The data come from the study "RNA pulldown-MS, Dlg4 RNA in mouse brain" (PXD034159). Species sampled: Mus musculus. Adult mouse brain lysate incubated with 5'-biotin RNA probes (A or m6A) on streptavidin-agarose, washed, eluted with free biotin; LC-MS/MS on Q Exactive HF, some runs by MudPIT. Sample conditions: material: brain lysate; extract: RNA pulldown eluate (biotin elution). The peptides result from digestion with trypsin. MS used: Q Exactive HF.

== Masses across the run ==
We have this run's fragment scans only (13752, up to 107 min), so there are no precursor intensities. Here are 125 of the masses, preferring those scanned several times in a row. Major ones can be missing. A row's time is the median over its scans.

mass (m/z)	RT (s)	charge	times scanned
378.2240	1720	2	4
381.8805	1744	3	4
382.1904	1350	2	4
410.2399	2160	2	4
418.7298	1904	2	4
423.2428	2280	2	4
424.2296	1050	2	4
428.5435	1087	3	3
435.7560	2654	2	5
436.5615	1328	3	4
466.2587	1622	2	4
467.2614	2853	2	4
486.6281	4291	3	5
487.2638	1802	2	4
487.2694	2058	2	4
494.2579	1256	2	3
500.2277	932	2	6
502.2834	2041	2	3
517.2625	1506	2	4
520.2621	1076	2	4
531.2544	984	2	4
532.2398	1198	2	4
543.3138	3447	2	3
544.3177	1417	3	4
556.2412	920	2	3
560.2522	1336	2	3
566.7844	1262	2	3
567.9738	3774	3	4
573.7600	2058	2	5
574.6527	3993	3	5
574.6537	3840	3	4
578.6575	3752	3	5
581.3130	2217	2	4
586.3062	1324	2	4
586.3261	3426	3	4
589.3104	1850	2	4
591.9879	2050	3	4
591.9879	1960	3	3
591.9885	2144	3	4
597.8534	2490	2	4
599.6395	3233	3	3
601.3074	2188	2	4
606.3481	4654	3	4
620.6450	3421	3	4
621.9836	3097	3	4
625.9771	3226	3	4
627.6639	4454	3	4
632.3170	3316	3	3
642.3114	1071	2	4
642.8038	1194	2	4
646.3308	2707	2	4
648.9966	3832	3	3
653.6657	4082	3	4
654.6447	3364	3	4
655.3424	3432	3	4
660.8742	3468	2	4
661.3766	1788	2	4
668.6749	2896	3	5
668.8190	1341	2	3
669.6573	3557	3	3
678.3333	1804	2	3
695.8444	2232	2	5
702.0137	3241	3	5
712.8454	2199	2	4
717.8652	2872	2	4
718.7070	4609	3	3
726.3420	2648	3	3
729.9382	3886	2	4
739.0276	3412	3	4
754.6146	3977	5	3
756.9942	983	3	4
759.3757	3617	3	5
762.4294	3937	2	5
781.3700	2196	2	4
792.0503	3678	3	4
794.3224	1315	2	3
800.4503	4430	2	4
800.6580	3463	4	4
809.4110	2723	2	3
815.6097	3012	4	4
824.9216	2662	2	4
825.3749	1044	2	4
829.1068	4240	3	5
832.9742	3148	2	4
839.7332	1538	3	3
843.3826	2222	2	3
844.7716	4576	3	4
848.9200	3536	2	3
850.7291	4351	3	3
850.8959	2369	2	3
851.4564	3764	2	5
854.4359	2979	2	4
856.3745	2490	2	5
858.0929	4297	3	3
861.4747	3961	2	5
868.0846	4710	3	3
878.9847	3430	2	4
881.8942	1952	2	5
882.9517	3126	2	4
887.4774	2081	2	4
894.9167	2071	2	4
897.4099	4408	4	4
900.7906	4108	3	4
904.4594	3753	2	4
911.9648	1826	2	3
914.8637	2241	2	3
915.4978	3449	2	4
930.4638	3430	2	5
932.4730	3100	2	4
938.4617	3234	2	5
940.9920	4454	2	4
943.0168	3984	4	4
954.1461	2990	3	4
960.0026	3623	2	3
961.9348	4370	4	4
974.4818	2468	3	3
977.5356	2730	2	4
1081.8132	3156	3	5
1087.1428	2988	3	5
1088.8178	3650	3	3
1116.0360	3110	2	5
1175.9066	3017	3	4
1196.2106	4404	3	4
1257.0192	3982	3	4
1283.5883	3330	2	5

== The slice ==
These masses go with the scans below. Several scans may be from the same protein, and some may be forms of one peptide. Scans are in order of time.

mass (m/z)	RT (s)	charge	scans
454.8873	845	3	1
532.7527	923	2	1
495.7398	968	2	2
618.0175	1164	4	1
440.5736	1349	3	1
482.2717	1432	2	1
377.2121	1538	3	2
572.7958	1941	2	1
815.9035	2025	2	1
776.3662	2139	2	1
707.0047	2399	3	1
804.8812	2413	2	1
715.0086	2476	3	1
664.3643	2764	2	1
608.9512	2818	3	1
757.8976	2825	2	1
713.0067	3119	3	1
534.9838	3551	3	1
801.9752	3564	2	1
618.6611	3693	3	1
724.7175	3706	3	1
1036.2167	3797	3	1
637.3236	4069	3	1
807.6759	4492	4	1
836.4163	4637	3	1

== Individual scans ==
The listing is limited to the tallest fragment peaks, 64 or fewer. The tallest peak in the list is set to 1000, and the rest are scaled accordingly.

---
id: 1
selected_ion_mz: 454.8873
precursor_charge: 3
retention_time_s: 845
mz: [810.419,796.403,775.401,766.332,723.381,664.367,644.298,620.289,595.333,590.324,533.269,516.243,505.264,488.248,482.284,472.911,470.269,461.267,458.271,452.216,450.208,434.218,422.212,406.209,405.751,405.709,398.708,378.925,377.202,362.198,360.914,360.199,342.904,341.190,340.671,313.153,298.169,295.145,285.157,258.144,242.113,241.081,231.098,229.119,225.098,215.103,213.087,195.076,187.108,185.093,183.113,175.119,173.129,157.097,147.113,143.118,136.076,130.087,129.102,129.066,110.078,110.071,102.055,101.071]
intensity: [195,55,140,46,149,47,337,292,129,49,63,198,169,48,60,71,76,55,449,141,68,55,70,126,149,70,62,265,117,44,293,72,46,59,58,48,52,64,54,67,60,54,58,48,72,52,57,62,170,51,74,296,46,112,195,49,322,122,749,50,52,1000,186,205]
Best candidate: TREEQVDGATEK
How sure: very high
Protein: Dystonin (Dst, Q91ZU6)
Assigned peaks: 101.071 -> Q immonium, 102.055 -> E immonium, 129.102 -> y1-H2O, 130.087 -> y1-NH3, 147.113 -> y1, 258.144 -> y2-H2O, 377.202 -> y3, 488.248 -> a4, 505.264 -> y5, 516.243 -> b4, 620.289 -> y6, 644.298 -> b5

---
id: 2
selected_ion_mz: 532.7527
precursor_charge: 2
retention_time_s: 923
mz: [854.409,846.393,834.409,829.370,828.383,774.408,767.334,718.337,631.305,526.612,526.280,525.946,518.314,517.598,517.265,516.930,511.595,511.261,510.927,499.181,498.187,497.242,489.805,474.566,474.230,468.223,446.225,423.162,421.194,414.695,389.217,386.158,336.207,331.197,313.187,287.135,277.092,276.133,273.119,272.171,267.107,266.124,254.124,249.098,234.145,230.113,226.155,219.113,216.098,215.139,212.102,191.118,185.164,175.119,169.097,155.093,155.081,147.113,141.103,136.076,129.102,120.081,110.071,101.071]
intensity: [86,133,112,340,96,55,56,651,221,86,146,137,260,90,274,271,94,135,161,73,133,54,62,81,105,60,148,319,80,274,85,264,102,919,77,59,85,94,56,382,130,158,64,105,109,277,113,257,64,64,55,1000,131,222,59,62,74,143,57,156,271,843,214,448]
Best candidate: AFQSGQDPSK
How sure: very high
Protein: Ankyrin-2 (Ank2, Q8C8R3)
Assigned peaks: 101.071 -> Q immonium, 120.081 -> F immonium, 129.102 -> y1-H2O, 147.113 -> y1, 191.118 -> a2, 216.098 -> int(QS), 219.113 -> b2, 234.145 -> y2, 273.119 -> int(QSG), 276.133 -> int(FQ), 313.187 -> y3-H2O, 331.197 -> y3, 414.695 -> y8-H2O^2+, 446.225 -> y4, 631.305 -> y6, 718.337 -> y7, 828.383 -> y8-H2O, 829.370 -> y8-NH3, 846.393 -> y8

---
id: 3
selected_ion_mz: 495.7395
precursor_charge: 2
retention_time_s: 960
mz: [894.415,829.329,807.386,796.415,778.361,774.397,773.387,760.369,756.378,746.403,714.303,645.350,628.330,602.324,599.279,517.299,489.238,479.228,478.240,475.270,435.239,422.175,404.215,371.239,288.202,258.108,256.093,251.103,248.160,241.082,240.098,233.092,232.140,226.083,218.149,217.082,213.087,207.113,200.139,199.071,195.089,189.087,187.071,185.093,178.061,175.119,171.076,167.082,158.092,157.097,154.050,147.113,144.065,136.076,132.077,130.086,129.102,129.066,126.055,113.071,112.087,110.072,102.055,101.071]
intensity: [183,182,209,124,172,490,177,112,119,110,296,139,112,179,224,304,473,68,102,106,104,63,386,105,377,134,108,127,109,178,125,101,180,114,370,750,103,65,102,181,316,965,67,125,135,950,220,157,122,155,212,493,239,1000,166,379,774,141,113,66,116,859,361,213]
Best candidate: SEEQIGEAK
How sure: very high
Protein: Ankyrin-2 (Ank2, Q8C8R3)
Assigned peaks: 101.071 -> Q immonium, 102.055 -> E immonium, 129.102 -> y1-H2O, 130.086 -> y1-NH3, 147.113 -> y1, 189.087 -> a2, 199.071 -> b2-H2O, 200.139 -> y2-H2O, 217.082 -> b2, 218.149 -> y2, 240.098 -> int(GEA-H2O), 258.108 -> int(GEA), 404.215 -> y4, 517.299 -> y5, 628.330 -> y6-NH3, 645.350 -> y6, 756.378 -> y7-H2O, 774.397 -> y7

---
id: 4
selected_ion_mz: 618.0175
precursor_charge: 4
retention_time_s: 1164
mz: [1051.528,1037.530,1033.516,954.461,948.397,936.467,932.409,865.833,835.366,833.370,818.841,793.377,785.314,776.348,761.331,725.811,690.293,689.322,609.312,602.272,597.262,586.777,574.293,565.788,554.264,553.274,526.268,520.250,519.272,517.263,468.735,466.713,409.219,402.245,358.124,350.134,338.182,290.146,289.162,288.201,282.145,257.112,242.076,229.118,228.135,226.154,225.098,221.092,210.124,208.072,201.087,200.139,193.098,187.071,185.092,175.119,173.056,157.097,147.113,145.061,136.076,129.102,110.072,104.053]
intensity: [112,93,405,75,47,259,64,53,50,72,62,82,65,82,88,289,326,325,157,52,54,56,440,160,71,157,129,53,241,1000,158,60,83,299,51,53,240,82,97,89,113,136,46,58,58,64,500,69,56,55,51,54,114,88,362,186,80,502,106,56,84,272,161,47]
Best candidate: SHLAEDSQTHSADAADGSDGDLNR
How sure: very high
Protein: Ankyrin-2 (Ank2, Q8C8R3)
Assigned peaks: 110.072 -> H immonium, 145.061 -> int(GS), 173.056 -> int(DG), 175.119 -> y1, 187.071 -> int(AD), 200.139 -> int(LN-CO), 201.087 -> int(AE), 225.098 -> b2, 228.135 -> int(LN), 229.118 -> int(DL), 289.162 -> y2, 338.182 -> b3, 402.245 -> y3, 409.219 -> b4, 517.263 -> y4, 520.250 -> b5-H2O, 574.293 -> y5, 597.262 -> b11^2+, 689.322 -> y6, 690.293 -> b13^2+, 725.811 -> b14^2+, 761.331 -> b15^2+, 776.348 -> y7, 818.841 -> b16^2+, 833.370 -> y8, 948.397 -> y9

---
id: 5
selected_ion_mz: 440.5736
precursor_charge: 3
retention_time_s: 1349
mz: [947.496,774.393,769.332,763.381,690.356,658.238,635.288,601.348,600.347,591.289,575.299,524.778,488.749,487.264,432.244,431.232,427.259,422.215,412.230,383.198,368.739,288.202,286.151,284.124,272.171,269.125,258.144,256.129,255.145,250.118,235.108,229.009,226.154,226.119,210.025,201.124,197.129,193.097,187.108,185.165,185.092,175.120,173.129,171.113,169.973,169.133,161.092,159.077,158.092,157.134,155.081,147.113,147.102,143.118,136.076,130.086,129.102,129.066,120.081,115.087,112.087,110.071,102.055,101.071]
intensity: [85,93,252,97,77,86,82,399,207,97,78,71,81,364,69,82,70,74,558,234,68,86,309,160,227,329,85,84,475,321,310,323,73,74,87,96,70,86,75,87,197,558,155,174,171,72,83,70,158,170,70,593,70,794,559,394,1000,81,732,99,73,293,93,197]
Best candidate: AVTTALKEETEK
How sure: very high
Protein: Dystonin (Dst, Q91ZU6)
Assigned peaks: 102.055 -> E immonium, 129.102 -> y1-H2O, 130.086 -> y1-NH3, 143.118 -> a2, 147.113 -> y1, 171.113 -> b2, 258.144 -> y2-H2O, 524.778 -> y9^2+, 575.299 -> y10^2+, 635.288 -> y5, 763.381 -> y6, 947.496 -> y8

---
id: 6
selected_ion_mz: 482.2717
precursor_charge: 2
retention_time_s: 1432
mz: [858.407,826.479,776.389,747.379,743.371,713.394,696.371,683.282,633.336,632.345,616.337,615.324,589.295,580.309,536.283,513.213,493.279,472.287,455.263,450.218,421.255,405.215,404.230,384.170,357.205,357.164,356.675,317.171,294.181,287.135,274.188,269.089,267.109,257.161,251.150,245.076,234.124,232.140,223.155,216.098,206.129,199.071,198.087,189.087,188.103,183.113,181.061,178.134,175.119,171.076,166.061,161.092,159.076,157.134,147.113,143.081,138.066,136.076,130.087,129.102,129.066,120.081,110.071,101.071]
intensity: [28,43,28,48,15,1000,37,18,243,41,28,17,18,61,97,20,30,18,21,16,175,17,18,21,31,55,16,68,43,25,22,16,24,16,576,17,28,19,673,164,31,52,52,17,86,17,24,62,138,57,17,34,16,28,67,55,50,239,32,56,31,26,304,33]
Best candidate: HLPGSPSIR
How sure: very high
Protein: Ankyrin-2 (Ank2, Q8C8R3)
Assigned peaks: 110.071 -> H immonium, 175.119 -> y1, 223.155 -> a2, 251.150 -> b2, 357.205 -> y7^2+, 455.263 -> y4-NH3, 472.287 -> y4, 616.337 -> y6, 696.371 -> y7-NH3, 713.394 -> y7, 826.479 -> y8

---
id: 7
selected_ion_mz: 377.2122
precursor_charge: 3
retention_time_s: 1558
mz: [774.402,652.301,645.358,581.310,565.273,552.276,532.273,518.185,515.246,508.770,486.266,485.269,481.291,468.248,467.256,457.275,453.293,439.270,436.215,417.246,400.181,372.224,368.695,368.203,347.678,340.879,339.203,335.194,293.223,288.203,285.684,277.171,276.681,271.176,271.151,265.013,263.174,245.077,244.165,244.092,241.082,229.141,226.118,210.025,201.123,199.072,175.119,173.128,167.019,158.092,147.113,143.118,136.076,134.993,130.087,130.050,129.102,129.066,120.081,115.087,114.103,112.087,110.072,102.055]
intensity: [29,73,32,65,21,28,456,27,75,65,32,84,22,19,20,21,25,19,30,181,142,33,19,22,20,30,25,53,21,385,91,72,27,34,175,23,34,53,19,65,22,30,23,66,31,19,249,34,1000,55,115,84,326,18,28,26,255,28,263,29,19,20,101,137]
Best candidate: QAALTLEVER
How sure: high
Protein: TBC1 domain family member 1 (Tbc1d1, Q60949)
Assigned peaks: 102.055 -> E immonium, 112.087 -> R-NH3 immonium, 158.092 -> y1-NH3, 175.119 -> y1, 457.275 -> a5, 467.256 -> b5-H2O, 468.248 -> b5-NH3, 485.269 -> b5, 515.246 -> y4-NH3, 532.273 -> y4, 645.358 -> y5

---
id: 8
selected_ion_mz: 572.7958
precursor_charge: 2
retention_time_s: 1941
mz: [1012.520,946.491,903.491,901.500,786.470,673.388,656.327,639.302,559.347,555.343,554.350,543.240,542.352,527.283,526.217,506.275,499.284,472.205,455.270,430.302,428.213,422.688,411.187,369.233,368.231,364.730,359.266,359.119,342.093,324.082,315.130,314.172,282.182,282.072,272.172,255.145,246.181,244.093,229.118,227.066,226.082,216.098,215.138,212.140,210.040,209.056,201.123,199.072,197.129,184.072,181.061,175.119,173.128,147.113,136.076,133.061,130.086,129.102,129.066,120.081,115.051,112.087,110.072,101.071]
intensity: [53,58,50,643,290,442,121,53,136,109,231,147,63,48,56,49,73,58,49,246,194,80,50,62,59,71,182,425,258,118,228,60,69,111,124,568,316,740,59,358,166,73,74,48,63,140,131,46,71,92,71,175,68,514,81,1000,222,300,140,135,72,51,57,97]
Best candidate: DQDLNEALVK
How sure: very high
Protein: Myosin phosphatase Rho-interacting protein (Mprip, Q5SWZ5)
Assigned peaks: 101.071 -> Q immonium, 129.102 -> y1-H2O, 130.086 -> y1-NH3, 147.113 -> y1, 201.123 -> int(DL-CO), 216.098 -> a2, 226.082 -> b2-H2O, 227.066 -> b2-NH3, 229.118 -> int(DL), 244.093 -> b2, 246.181 -> y2, 314.172 -> int(EAL), 315.130 -> int(NEA), 342.093 -> b3-NH3, 359.119 -> b3, 359.266 -> y3, 428.213 -> int(LNEA), 430.302 -> y4, 472.205 -> b4, 506.275 -> y9-H2O^2+, 559.347 -> y5, 673.388 -> y6, 786.470 -> y7, 901.500 -> y8

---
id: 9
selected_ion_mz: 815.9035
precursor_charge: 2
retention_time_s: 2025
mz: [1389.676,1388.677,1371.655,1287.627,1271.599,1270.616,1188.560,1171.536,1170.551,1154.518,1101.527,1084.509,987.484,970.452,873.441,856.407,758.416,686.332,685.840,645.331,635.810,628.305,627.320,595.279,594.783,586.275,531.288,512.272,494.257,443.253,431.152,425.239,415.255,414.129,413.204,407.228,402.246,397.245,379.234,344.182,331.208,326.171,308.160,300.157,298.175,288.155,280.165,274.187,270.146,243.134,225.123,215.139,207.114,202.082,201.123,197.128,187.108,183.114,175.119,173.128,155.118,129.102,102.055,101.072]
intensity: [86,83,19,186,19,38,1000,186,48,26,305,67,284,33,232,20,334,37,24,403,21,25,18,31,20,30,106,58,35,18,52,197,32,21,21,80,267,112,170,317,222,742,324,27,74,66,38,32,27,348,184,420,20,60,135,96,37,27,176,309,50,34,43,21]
Best candidate: not identified

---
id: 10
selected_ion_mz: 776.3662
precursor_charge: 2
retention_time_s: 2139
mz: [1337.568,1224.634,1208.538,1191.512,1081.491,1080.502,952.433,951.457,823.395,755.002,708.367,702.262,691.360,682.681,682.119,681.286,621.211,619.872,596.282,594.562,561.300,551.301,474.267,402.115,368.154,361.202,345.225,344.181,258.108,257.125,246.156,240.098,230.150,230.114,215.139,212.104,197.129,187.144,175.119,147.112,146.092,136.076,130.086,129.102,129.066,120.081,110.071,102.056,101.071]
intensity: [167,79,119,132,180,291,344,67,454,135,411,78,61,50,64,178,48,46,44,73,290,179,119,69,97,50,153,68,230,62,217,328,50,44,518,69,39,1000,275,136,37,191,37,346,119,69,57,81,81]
Best candidate: TLEQQEN[Deamidated]FSEVAR
How sure: very high
Protein: Ankyrin-2 (Ank2, Q8C8R3)
Assigned peaks: 101.071 -> Q immonium, 102.056 -> E immonium, 120.081 -> F immonium, 175.119 -> y1, 187.144 -> a2, 197.129 -> b2-H2O, 215.139 -> b2, 230.114 -> int(EQ-CO), 240.098 -> int(EQ-H2O), 246.156 -> y2, 257.125 -> int(QQ), 258.108 -> int(EQ), 344.181 -> b3, 345.225 -> y3, 474.267 -> y4, 561.300 -> y5, 708.367 -> y6, 823.395 -> y7, 952.433 -> y8, 1080.502 -> y9

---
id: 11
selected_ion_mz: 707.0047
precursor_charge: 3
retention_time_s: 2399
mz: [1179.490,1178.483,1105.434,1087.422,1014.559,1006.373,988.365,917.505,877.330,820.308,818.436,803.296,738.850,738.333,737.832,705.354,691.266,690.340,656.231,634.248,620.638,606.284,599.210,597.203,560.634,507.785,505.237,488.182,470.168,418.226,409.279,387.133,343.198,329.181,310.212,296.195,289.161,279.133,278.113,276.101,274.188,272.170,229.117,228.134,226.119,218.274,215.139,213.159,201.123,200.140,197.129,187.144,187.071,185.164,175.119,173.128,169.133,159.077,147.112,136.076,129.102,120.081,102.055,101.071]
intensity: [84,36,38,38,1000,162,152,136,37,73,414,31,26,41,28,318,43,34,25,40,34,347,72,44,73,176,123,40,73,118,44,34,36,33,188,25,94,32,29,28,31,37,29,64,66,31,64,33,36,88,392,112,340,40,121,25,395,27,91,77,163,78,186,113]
Best candidate: QM[Oxidation]AGTEGEGEVPVLVTSENR
How sure: very high
Protein: Ankyrin-2 (Ank2, Q8C8R3)
Assigned peaks: 101.071 -> a1, 102.055 -> E immonium, 159.077 -> int(GT), 169.133 -> int(VP-CO), 173.128 -> int(VT-CO), 175.119 -> y1, 185.164 -> int(VL-CO), 187.071 -> int(EG), 197.129 -> int(VP), 201.123 -> int(VT), 213.159 -> int(VL), 229.117 -> int(EV), 276.101 -> b2, 289.161 -> y2, 296.195 -> int(VPV), 310.212 -> int(PVL), 387.133 -> b4-NH3, 409.279 -> int(VPVL), 488.182 -> b5-NH3, 505.237 -> y4, 507.785 -> y9^2+, 606.284 -> y5, 634.248 -> b6, 691.266 -> b7, 705.354 -> y6, 803.296 -> b8-NH3, 818.436 -> y7, 820.308 -> b8, 877.330 -> b9, 917.505 -> y8, 988.365 -> b10-H2O, 1006.373 -> b10, 1014.559 -> y9, 1087.422 -> b11-H2O, 1105.434 -> b11

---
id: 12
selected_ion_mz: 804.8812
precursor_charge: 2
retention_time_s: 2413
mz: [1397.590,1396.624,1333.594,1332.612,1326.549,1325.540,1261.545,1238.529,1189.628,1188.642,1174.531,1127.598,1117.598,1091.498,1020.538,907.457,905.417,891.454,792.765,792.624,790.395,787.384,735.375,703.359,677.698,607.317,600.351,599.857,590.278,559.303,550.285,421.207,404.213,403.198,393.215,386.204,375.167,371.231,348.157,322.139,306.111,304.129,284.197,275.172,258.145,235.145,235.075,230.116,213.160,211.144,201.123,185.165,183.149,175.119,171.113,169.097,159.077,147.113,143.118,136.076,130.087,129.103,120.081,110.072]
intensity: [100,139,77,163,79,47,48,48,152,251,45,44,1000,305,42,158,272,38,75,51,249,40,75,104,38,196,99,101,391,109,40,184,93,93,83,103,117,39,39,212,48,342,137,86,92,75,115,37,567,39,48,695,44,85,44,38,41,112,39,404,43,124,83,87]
Best candidate: IVASM[Oxidation]WDSLGEEQK
How sure: very high
Protein: TOX high mobility group box family member 4 (Tox4, Q8BU11) (or a close relative)
Assigned peaks: 129.103 -> y1-H2O, 130.087 -> y1-NH3, 147.113 -> y1, 185.165 -> a2, 213.160 -> b2, 258.145 -> y2-NH3, 275.172 -> y2, 284.197 -> b3, 306.111 -> int(ASM[Oxidation]), 371.231 -> b4, 386.204 -> y3-H2O, 404.213 -> y3, 590.278 -> y5, 703.359 -> y6, 790.395 -> y7, 905.417 -> y8, 1091.498 -> y9, 1174.531 -> y10-CH4SO, 1238.529 -> y10, 1332.612 -> y12-CH4SO, 1396.624 -> y12
Likely also present: ASYVAPLTAQPATYR (2+), giving 159.077 -> b2, 175.119 -> y1, 322.139 -> b3, 421.207 -> b4, 607.317 -> y5, 735.375 -> y6, 907.457 -> y8, 1117.598 -> y10, 1188.642 -> y11

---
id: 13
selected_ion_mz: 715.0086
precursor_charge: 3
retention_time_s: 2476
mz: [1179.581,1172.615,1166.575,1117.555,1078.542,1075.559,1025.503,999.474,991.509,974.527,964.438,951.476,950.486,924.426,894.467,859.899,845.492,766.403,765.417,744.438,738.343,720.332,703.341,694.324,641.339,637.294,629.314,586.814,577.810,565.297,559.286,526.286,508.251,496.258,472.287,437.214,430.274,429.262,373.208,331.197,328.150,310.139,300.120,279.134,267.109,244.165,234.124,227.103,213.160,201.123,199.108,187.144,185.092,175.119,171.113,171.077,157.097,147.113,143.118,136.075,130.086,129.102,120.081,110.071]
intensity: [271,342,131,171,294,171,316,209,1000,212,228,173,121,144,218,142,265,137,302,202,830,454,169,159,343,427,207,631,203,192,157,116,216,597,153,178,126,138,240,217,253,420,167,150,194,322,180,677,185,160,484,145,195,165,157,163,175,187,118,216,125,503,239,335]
Best candidate: HEGLAETPETSPESLSFSPK
How sure: very high
Protein: Ankyrin-2 (Ank2, Q8C8R3)
Assigned peaks: 110.071 -> H immonium, 120.081 -> F immonium, 129.102 -> y1-H2O, 130.086 -> y1-NH3, 143.118 -> int(GL-CO), 147.113 -> y1, 157.097 -> y3-H2O^2+, 171.113 -> int(GL), 185.092 -> int(SP), 199.108 -> int(TP), 201.123 -> int(SL), 227.103 -> int(PE), 244.165 -> y2, 267.109 -> b2, 310.139 -> int(ETP-H2O), 328.150 -> int(ETP), 331.197 -> y3, 437.214 -> b4, 496.258 -> y9^2+, 508.251 -> b5, 565.297 -> y5, 637.294 -> b6, 703.341 -> y13^2+, 720.332 -> b7-H2O, 738.343 -> b7, 765.417 -> y7, 964.438 -> b9, 991.509 -> y9, 1078.542 -> y10, 1179.581 -> y11

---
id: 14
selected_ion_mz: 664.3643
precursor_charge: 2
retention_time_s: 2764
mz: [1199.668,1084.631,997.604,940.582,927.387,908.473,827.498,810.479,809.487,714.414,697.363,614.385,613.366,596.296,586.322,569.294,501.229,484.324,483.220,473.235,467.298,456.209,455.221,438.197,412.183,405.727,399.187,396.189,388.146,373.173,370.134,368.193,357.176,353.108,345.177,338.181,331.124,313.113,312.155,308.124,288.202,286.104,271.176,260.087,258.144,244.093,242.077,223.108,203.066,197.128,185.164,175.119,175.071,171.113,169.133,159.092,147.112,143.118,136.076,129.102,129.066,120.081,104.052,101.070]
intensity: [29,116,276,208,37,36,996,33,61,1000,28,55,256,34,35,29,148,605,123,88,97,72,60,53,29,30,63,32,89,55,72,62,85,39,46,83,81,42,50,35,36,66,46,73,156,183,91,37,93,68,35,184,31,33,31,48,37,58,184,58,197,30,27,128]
Best candidate: GADSGLLTEPVIR
How sure: very high
Protein: Ankyrin-2 (Ank2, Q8C8R3)
Assigned peaks: 101.070 -> a2, 129.066 -> b2, 143.118 -> int(GL-CO), 169.133 -> int(PV-CO), 171.113 -> int(GL), 175.071 -> int(DS-CO), 175.119 -> y1, 197.128 -> int(PV), 203.066 -> int(DS), 242.077 -> int(DSG-H2O), 244.093 -> b3, 258.144 -> int(SGL), 260.087 -> int(DSG), 271.176 -> y2-NH3, 288.202 -> y2, 313.113 -> b4-H2O, 331.124 -> b4, 370.134 -> b5-H2O, 373.173 -> int(DSGL), 388.146 -> b5, 467.298 -> y4-NH3, 473.235 -> a6, 483.220 -> b6-H2O, 484.324 -> y4, 501.229 -> b6, 613.366 -> y5, 714.414 -> y6, 809.487 -> y7-H2O, 810.479 -> y7-NH3, 827.498 -> y7, 940.582 -> y8, 997.604 -> y9, 1084.631 -> y10, 1199.668 -> y11

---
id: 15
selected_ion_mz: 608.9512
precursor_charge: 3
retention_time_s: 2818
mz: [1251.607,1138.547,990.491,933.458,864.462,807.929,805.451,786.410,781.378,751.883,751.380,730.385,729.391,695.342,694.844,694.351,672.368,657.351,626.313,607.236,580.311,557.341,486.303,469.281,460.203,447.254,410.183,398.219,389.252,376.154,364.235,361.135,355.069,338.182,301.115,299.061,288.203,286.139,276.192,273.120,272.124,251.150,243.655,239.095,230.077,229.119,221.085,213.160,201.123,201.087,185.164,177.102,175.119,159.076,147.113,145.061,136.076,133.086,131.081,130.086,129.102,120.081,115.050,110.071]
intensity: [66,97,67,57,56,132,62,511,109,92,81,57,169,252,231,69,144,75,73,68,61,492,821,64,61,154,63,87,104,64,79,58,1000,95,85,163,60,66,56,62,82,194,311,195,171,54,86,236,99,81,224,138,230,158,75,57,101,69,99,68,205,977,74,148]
Best candidate: ASSDVM[Oxidation]LN[Deamidated]GFGGDAPTLR
How sure: high
Protein: Ankyrin-2 (Ank2, Q8C8R3)
Assigned peaks: 115.050 -> int(GG), 120.081 -> F immonium, 131.081 -> a2, 159.076 -> b2, 175.119 -> y1, 201.123 -> int(LN[Deamidated]-CO), 229.119 -> int(LN[Deamidated]), 230.077 -> int(GGD), 243.655 -> y4^2+, 286.139 -> int(LN[Deamidated]G), 288.203 -> y2, 301.115 -> int(GGDA), 361.135 -> b4, 376.154 -> int(M[Oxidation]LN[Deamidated]), 389.252 -> y3, 460.203 -> b5, 469.281 -> y4-NH3, 486.303 -> y4, 557.341 -> y5, 607.236 -> b6, 672.368 -> y6, 729.391 -> y7, 786.410 -> y8

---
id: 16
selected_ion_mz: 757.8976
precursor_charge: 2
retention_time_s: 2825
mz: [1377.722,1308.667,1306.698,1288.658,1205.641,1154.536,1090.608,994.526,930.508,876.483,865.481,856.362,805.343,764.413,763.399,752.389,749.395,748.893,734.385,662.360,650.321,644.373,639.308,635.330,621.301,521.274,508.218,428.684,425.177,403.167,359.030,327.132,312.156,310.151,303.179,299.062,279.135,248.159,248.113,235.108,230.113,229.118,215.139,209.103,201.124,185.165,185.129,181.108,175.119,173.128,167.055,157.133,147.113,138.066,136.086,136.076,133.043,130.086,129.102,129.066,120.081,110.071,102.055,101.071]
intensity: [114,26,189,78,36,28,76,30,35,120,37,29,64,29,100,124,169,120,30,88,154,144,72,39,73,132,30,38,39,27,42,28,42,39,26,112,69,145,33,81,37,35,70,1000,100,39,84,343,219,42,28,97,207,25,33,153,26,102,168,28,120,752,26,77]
Best candidate: HATDTILIEC[Carbamidomethyl]LTK
How sure: very high
Protein: Ankyrin-2 (Ank2, Q8C8R3)
Assigned peaks: 102.055 -> E immonium, 110.071 -> H immonium, 129.102 -> y1-H2O, 130.086 -> y1-NH3, 133.043 -> C(cam) immonium, 147.113 -> y1, 181.108 -> a2, 209.103 -> b2, 215.139 -> int(TI), 248.159 -> y2, 310.151 -> b3, 403.167 -> int(IEC[Carbamidomethyl]), 425.177 -> b4, 508.218 -> b5-H2O, 521.274 -> y4, 621.301 -> b6-H2O, 639.308 -> b6, 650.321 -> y5, 734.385 -> b7-H2O, 748.893 -> precursor-H2O^2+, 749.395 -> precursor-H2O^2+ isotope, 752.389 -> b7, 763.399 -> y6, 865.481 -> b8, 876.483 -> y7, 994.526 -> b9, 1090.608 -> y9, 1154.536 -> b10, 1205.641 -> y10, 1306.698 -> y11, 1377.722 -> y12

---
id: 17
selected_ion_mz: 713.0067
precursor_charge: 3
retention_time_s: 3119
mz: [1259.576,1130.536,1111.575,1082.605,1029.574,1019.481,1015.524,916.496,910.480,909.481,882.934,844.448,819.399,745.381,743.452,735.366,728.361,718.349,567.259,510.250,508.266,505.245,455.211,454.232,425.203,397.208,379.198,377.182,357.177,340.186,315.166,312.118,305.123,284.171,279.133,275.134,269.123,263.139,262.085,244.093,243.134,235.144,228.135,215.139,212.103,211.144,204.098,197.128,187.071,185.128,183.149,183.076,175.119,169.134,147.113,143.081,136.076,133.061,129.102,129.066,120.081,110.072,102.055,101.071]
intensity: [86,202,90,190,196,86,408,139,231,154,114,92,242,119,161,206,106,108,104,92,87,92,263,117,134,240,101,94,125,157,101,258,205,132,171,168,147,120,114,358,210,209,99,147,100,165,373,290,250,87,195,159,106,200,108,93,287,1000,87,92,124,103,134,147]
Best candidate: [Gln->pyro-Glu]-QAEIENPLEDPVTGDYVHK
How sure: very high
Protein: V-type proton ATPase 116 kDa subunit a 1 (Atp6v0a1, Q9Z1G4)
Assigned peaks: 101.071 -> Q immonium, 102.055 -> E immonium, 110.072 -> H immonium, 129.102 -> y1-H2O, 136.076 -> Y immonium, 147.113 -> y1, 183.076 -> b2, 284.171 -> y2, 312.118 -> b3, 340.186 -> int(PLE), 357.177 -> int(IEN), 397.208 -> a4, 425.203 -> b4, 454.232 -> int(IENP), 455.211 -> int(PLED), 508.266 -> y9^2+, 718.349 -> y6, 735.366 -> y13^2+, 819.399 -> y7, 1015.524 -> y9, 1130.536 -> y10
Likely also present: LGGLTQAPGNPVLAVQINQDK (3+), giving 228.135 -> b3, 745.381 -> y6, 844.448 -> y7, 909.481 -> b10

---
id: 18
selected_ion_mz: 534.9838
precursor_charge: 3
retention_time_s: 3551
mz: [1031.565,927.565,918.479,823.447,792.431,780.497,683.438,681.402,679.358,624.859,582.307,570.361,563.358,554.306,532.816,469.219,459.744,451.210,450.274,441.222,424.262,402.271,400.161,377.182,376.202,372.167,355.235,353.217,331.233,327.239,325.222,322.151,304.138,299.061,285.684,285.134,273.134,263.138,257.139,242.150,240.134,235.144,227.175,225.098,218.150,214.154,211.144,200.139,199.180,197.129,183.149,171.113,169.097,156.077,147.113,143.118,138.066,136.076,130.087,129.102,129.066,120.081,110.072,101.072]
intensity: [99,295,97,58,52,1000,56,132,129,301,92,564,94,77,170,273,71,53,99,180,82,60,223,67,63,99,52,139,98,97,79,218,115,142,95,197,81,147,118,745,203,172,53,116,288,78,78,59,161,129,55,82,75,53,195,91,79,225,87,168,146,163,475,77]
Best candidate: AGILPSHFPLPAAIAK
How sure: very high
Protein: Ankyrin-2 (Ank2, Q8C8R3)
Assigned peaks: 101.072 -> a2, 110.072 -> H immonium, 120.081 -> F immonium, 129.066 -> b2, 129.102 -> y1-H2O, 130.087 -> y1-NH3, 143.118 -> int(GI-CO), 147.113 -> y1, 169.097 -> int(PA), 171.113 -> int(GI), 183.149 -> int(LP-CO), 199.180 -> int(IL-CO), 200.139 -> y2-H2O, 211.144 -> int(LP), 214.154 -> a3, 218.150 -> y2, 225.098 -> int(SH), 227.175 -> int(IL), 240.134 -> int(PAA), 242.150 -> b3, 257.139 -> int(HF-CO), 285.134 -> int(HF), 285.684 -> y6^2+, 304.138 -> int(PSH-H2O), 322.151 -> int(PSH), 327.239 -> a4, 331.233 -> y3, 353.217 -> int(LPAA), 355.235 -> b4, 372.167 -> int(SHF), 402.271 -> y4, 450.274 -> int(PLPAA), 469.219 -> int(PSHF), 532.816 -> y10^2+, 563.358 -> int(PLPAAI), 570.361 -> y6, 624.859 -> y12^2+, 679.358 -> int(PSHFPL), 681.402 -> y13^2+, 780.497 -> y8, 823.447 -> b8, 927.565 -> y9

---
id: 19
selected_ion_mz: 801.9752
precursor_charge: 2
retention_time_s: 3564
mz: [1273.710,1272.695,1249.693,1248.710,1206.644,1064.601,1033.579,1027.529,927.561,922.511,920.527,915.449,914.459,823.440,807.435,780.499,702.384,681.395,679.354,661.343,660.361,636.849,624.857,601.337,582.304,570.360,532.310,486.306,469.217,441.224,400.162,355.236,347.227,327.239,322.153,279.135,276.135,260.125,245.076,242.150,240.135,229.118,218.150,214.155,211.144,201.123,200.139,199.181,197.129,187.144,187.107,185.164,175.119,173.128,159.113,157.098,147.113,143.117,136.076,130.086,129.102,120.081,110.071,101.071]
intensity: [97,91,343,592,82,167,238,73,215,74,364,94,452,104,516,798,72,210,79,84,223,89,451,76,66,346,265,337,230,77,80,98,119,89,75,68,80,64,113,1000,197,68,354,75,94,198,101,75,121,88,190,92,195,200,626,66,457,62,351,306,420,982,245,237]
The same neutral mass as scan 18, in a different charge state and at about the same time. Recurring here: that scan's b8, y1, y2, y6, y8, y9, y12^2+ and y13^2+.
Best candidate: AGILPSHFPLPAAIAK
How sure: very high
Protein: Ankyrin-2 (Ank2, Q8C8R3)
Assigned peaks: 101.071 -> a2, 110.071 -> H immonium, 120.081 -> F immonium, 129.102 -> y1-H2O, 130.086 -> y1-NH3, 147.113 -> y1, 200.139 -> y2-H2O, 201.123 -> y2-NH3, 211.144 -> int(LP), 214.155 -> a3, 218.150 -> y2, 240.135 -> int(PAA), 242.150 -> b3, 327.239 -> a4, 355.236 -> b4, 469.217 -> int(PSHF), 570.360 -> y6, 601.337 -> b12^2+, 624.857 -> y12^2+, 636.849 -> b13^2+, 679.354 -> int(PSHFPL), 681.395 -> y13^2+, 780.499 -> y8, 823.440 -> b8, 927.561 -> y9, 1033.579 -> b10, 1248.710 -> y12, 1272.695 -> b13
Likely also present: SVDETTQAM[Oxidation]AFDGIIFQGQSLK (3+), giving 187.107 -> b2, 347.227 -> y3, 532.310 -> y5, 660.361 -> y6, 807.435 -> y7

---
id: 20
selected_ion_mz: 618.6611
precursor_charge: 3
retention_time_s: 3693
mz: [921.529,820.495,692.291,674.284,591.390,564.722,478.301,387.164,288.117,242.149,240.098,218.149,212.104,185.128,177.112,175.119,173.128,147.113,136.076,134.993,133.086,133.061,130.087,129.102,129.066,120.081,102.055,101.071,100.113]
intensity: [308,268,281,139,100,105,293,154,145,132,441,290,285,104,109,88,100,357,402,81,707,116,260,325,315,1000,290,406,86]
Best candidate: EQFSEALQTTQIFLAK
How sure: high
Protein: Dystonin (Dst, Q91ZU6)
Assigned peaks: 101.071 -> Q immonium, 102.055 -> a1, 120.081 -> F immonium, 129.102 -> y1-H2O, 130.087 -> y1-NH3, 147.113 -> y1, 185.128 -> int(AL), 218.149 -> y2, 240.098 -> b2-H2O, 242.149 -> int(LQ), 288.117 -> int(SEA), 387.164 -> b3-H2O, 478.301 -> y4, 591.390 -> y5, 674.284 -> b6-H2O, 692.291 -> b6, 820.495 -> y7, 921.529 -> y8

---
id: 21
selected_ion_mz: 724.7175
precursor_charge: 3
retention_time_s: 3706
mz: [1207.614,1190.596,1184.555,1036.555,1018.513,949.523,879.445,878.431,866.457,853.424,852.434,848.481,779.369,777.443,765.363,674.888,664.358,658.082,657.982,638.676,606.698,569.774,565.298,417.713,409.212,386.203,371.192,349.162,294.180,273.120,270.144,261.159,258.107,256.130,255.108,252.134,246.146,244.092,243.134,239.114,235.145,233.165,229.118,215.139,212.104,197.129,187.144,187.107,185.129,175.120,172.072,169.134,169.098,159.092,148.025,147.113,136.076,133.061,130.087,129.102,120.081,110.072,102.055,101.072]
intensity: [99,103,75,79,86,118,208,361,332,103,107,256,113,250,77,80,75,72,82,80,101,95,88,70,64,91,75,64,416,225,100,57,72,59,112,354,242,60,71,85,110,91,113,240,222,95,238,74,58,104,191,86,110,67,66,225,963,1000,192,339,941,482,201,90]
Best candidate: unknown

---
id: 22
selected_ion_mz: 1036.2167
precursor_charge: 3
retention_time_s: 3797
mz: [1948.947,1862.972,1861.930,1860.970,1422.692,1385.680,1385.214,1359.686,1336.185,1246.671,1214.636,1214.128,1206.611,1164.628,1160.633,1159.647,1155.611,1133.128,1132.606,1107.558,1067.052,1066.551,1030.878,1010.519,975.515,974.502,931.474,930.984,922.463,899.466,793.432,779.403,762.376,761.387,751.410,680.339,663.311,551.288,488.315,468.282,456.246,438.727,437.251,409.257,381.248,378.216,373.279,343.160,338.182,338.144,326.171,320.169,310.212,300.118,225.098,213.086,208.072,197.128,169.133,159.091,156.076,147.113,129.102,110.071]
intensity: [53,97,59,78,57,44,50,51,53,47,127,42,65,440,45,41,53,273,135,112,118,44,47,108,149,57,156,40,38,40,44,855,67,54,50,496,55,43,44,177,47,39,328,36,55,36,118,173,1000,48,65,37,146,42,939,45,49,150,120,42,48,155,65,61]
Best candidate: SHLVNEVPVLASPDLLSEVSEM[Oxidation]KQDLIK
How sure: very high
Protein: Ankyrin-2 (Ank2, Q8C8R3)
Assigned peaks: 110.071 -> H immonium, 129.102 -> y1-H2O, 147.113 -> y1, 169.133 -> int(VP-CO), 197.128 -> int(VP), 213.086 -> int(PD), 225.098 -> b2, 300.118 -> int(SPD), 310.212 -> int(PVL), 320.169 -> b3-H2O, 326.171 -> int(EVP), 338.182 -> b3, 343.160 -> int(VNE), 373.279 -> y3, 381.248 -> int(PVLA), 409.257 -> a4, 437.251 -> b4, 438.727 -> b8^2+, 456.246 -> int(LVNE), 468.282 -> int(PVLAS), 488.315 -> y4, 551.288 -> b5, 663.311 -> b6-NH3, 680.339 -> b6, 751.410 -> a7, 761.387 -> b7-H2O, 762.376 -> b7-NH3, 779.403 -> b7, 922.463 -> y16-NH3^2+, 930.984 -> y16^2+, 974.502 -> y17^2+, 975.515 -> b9, 1066.551 -> y19^2+, 1107.558 -> y9, 1155.611 -> y21-H2O^2+, 1159.647 -> b11, 1164.628 -> y21^2+, 1246.671 -> b12, 1385.214 -> y25^2+, 1422.692 -> y12, 1860.970 -> y16

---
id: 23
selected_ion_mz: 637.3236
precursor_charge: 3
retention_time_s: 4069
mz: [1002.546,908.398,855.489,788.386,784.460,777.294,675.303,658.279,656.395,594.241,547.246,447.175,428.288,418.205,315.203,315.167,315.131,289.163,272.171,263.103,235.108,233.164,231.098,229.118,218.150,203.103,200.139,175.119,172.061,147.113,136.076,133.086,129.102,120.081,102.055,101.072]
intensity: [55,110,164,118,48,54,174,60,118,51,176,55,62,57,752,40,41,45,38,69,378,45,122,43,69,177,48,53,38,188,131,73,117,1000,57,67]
Best candidate: TETDFSNLFAQDLLPAK
How sure: very high
Protein: Glutamate decarboxylase 1 (Gad1, P48318)
Assigned peaks: 101.072 -> Q immonium, 102.055 -> E immonium, 120.081 -> F immonium, 129.102 -> y1-H2O, 147.113 -> y1, 200.139 -> y2-H2O, 203.103 -> a2, 218.150 -> y2, 229.118 -> int(DL), 231.098 -> b2, 235.108 -> int(FS), 263.103 -> int(DF), 315.131 -> int(AQD), 315.167 -> int(SNL), 315.203 -> y3, 428.288 -> y4, 447.175 -> b4, 594.241 -> b5, 656.395 -> y6, 784.460 -> y7, 855.489 -> y8, 908.398 -> b8

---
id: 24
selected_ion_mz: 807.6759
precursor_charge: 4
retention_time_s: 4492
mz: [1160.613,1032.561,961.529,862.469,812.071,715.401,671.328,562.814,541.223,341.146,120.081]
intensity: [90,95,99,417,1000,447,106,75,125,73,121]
Best candidate: QDSNLIGPEGGVLSSTVVSQVQAVFPEGALTK
How sure: low
Protein: Ankyrin-2 (Ank2, Q8C8R3), if the peptide is right
Assigned peaks: 120.081 -> F immonium, 541.223 -> b5-NH3, 671.328 -> b6, 715.401 -> y7, 862.469 -> y8, 961.529 -> y9, 1032.561 -> y10, 1160.613 -> y11

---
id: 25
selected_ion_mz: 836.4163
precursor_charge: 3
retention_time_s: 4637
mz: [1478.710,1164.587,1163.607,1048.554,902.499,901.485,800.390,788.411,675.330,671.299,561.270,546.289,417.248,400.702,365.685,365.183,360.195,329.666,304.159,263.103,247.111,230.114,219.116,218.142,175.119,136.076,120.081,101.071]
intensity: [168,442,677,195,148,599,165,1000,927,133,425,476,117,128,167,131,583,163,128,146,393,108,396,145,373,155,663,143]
Best candidate: M[Oxidation]VISNPAATQSDIDFLIEEIER
How sure: very high
Protein: Glutamate decarboxylase 1 (Gad1, P48318)
Assigned peaks: 101.071 -> Q immonium, 120.081 -> F immonium, 175.119 -> y1, 219.116 -> a2, 230.114 -> int(TQ), 247.111 -> b2, 263.103 -> int(DF), 304.159 -> y2, 360.195 -> b3, 417.248 -> y3, 546.289 -> y4, 561.270 -> b5, 675.330 -> y5, 788.411 -> y6, 800.390 -> b8, 901.485 -> y7, 1048.554 -> y8, 1163.607 -> y9, 1478.710 -> y12

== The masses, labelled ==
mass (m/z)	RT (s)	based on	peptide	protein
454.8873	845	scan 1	TREEQVDGATEK	Dst
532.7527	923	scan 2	AFQSGQDPSK	Ank2
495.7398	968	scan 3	SEEQIGEAK	Ank2
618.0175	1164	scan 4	SHLAEDSQTHSADAADGSDGDLNR	Ank2
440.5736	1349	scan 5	AVTTALKEETEK	Dst
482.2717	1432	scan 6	HLPGSPSIR	Ank2
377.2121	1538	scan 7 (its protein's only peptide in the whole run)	QAALTLEVER	Tbc1d1 (rests on one peptide)
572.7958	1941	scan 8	DQDLNEALVK	Mprip
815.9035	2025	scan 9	no label	-
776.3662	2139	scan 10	TLEQQEN[Deamidated]FSEVAR	Ank2
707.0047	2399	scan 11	QM[Oxidation]AGTEGEGEVPVLVTSENR	Ank2
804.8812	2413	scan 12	IVASM[Oxidation]WDSLGEEQK	Tox4 (or a close relative)
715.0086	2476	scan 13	HEGLAETPETSPESLSFSPK	Ank2
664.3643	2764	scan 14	GADSGLLTEPVIR	Ank2
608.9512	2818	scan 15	ASSDVM[Oxidation]LN[Deamidated]GFGGDAPTLR	Ank2
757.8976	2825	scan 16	HATDTILIEC[Carbamidomethyl]LTK	Ank2
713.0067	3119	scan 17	[Gln->pyro-Glu]-QAEIENPLEDPVTGDYVHK	Atp6v0a1
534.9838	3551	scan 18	AGILPSHFPLPAAIAK	Ank2
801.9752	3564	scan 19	AGILPSHFPLPAAIAK	Ank2
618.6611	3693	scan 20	EQFSEALQTTQIFLAK	Dst
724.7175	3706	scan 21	no label	-
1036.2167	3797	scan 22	SHLVNEVPVLASPDLLSEVSEM[Oxidation]KQDLIK	Ank2
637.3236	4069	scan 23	TETDFSNLFAQDLLPAK	Gad1
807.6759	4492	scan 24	QDSNLIGPEGGVLSSTVVSQVQAVFPEGALTK (uncertain)	Ank2, if the peptide is right
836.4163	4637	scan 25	M[Oxidation]VISNPAATQSDIDFLIEEIER	Gad1

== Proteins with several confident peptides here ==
- Scans 1, 5 and 20: 3 peptides of Dystonin (Dst, Q91ZU6). These scans cover residues 1485-1500, 3680-3691 and 5202-5213 of its 7393 residues.
- Scans 2, 3, 4, 6, 10, 11, 13, 14, 15, 16, 18, 19 and 22: 12 peptides of Ankyrin-2 (Ank2, Q8C8R3). These scans cover residues 1209-1226, 1324-1336, 1456-1483, 1896-1904, 1956-1965, 2196-2215, 2217-2225, 2439-2454, 2598-2617, 2636-2648, 2701-2724 and 3580-3592 of its 3898 residues. Scan 24 may belong here too.
- Scans 23 and 25: 2 peptides of Glutamate decarboxylase 1 (Gad1, P48318). These scans cover residues 90-106 and 567-588 of its 593 residues.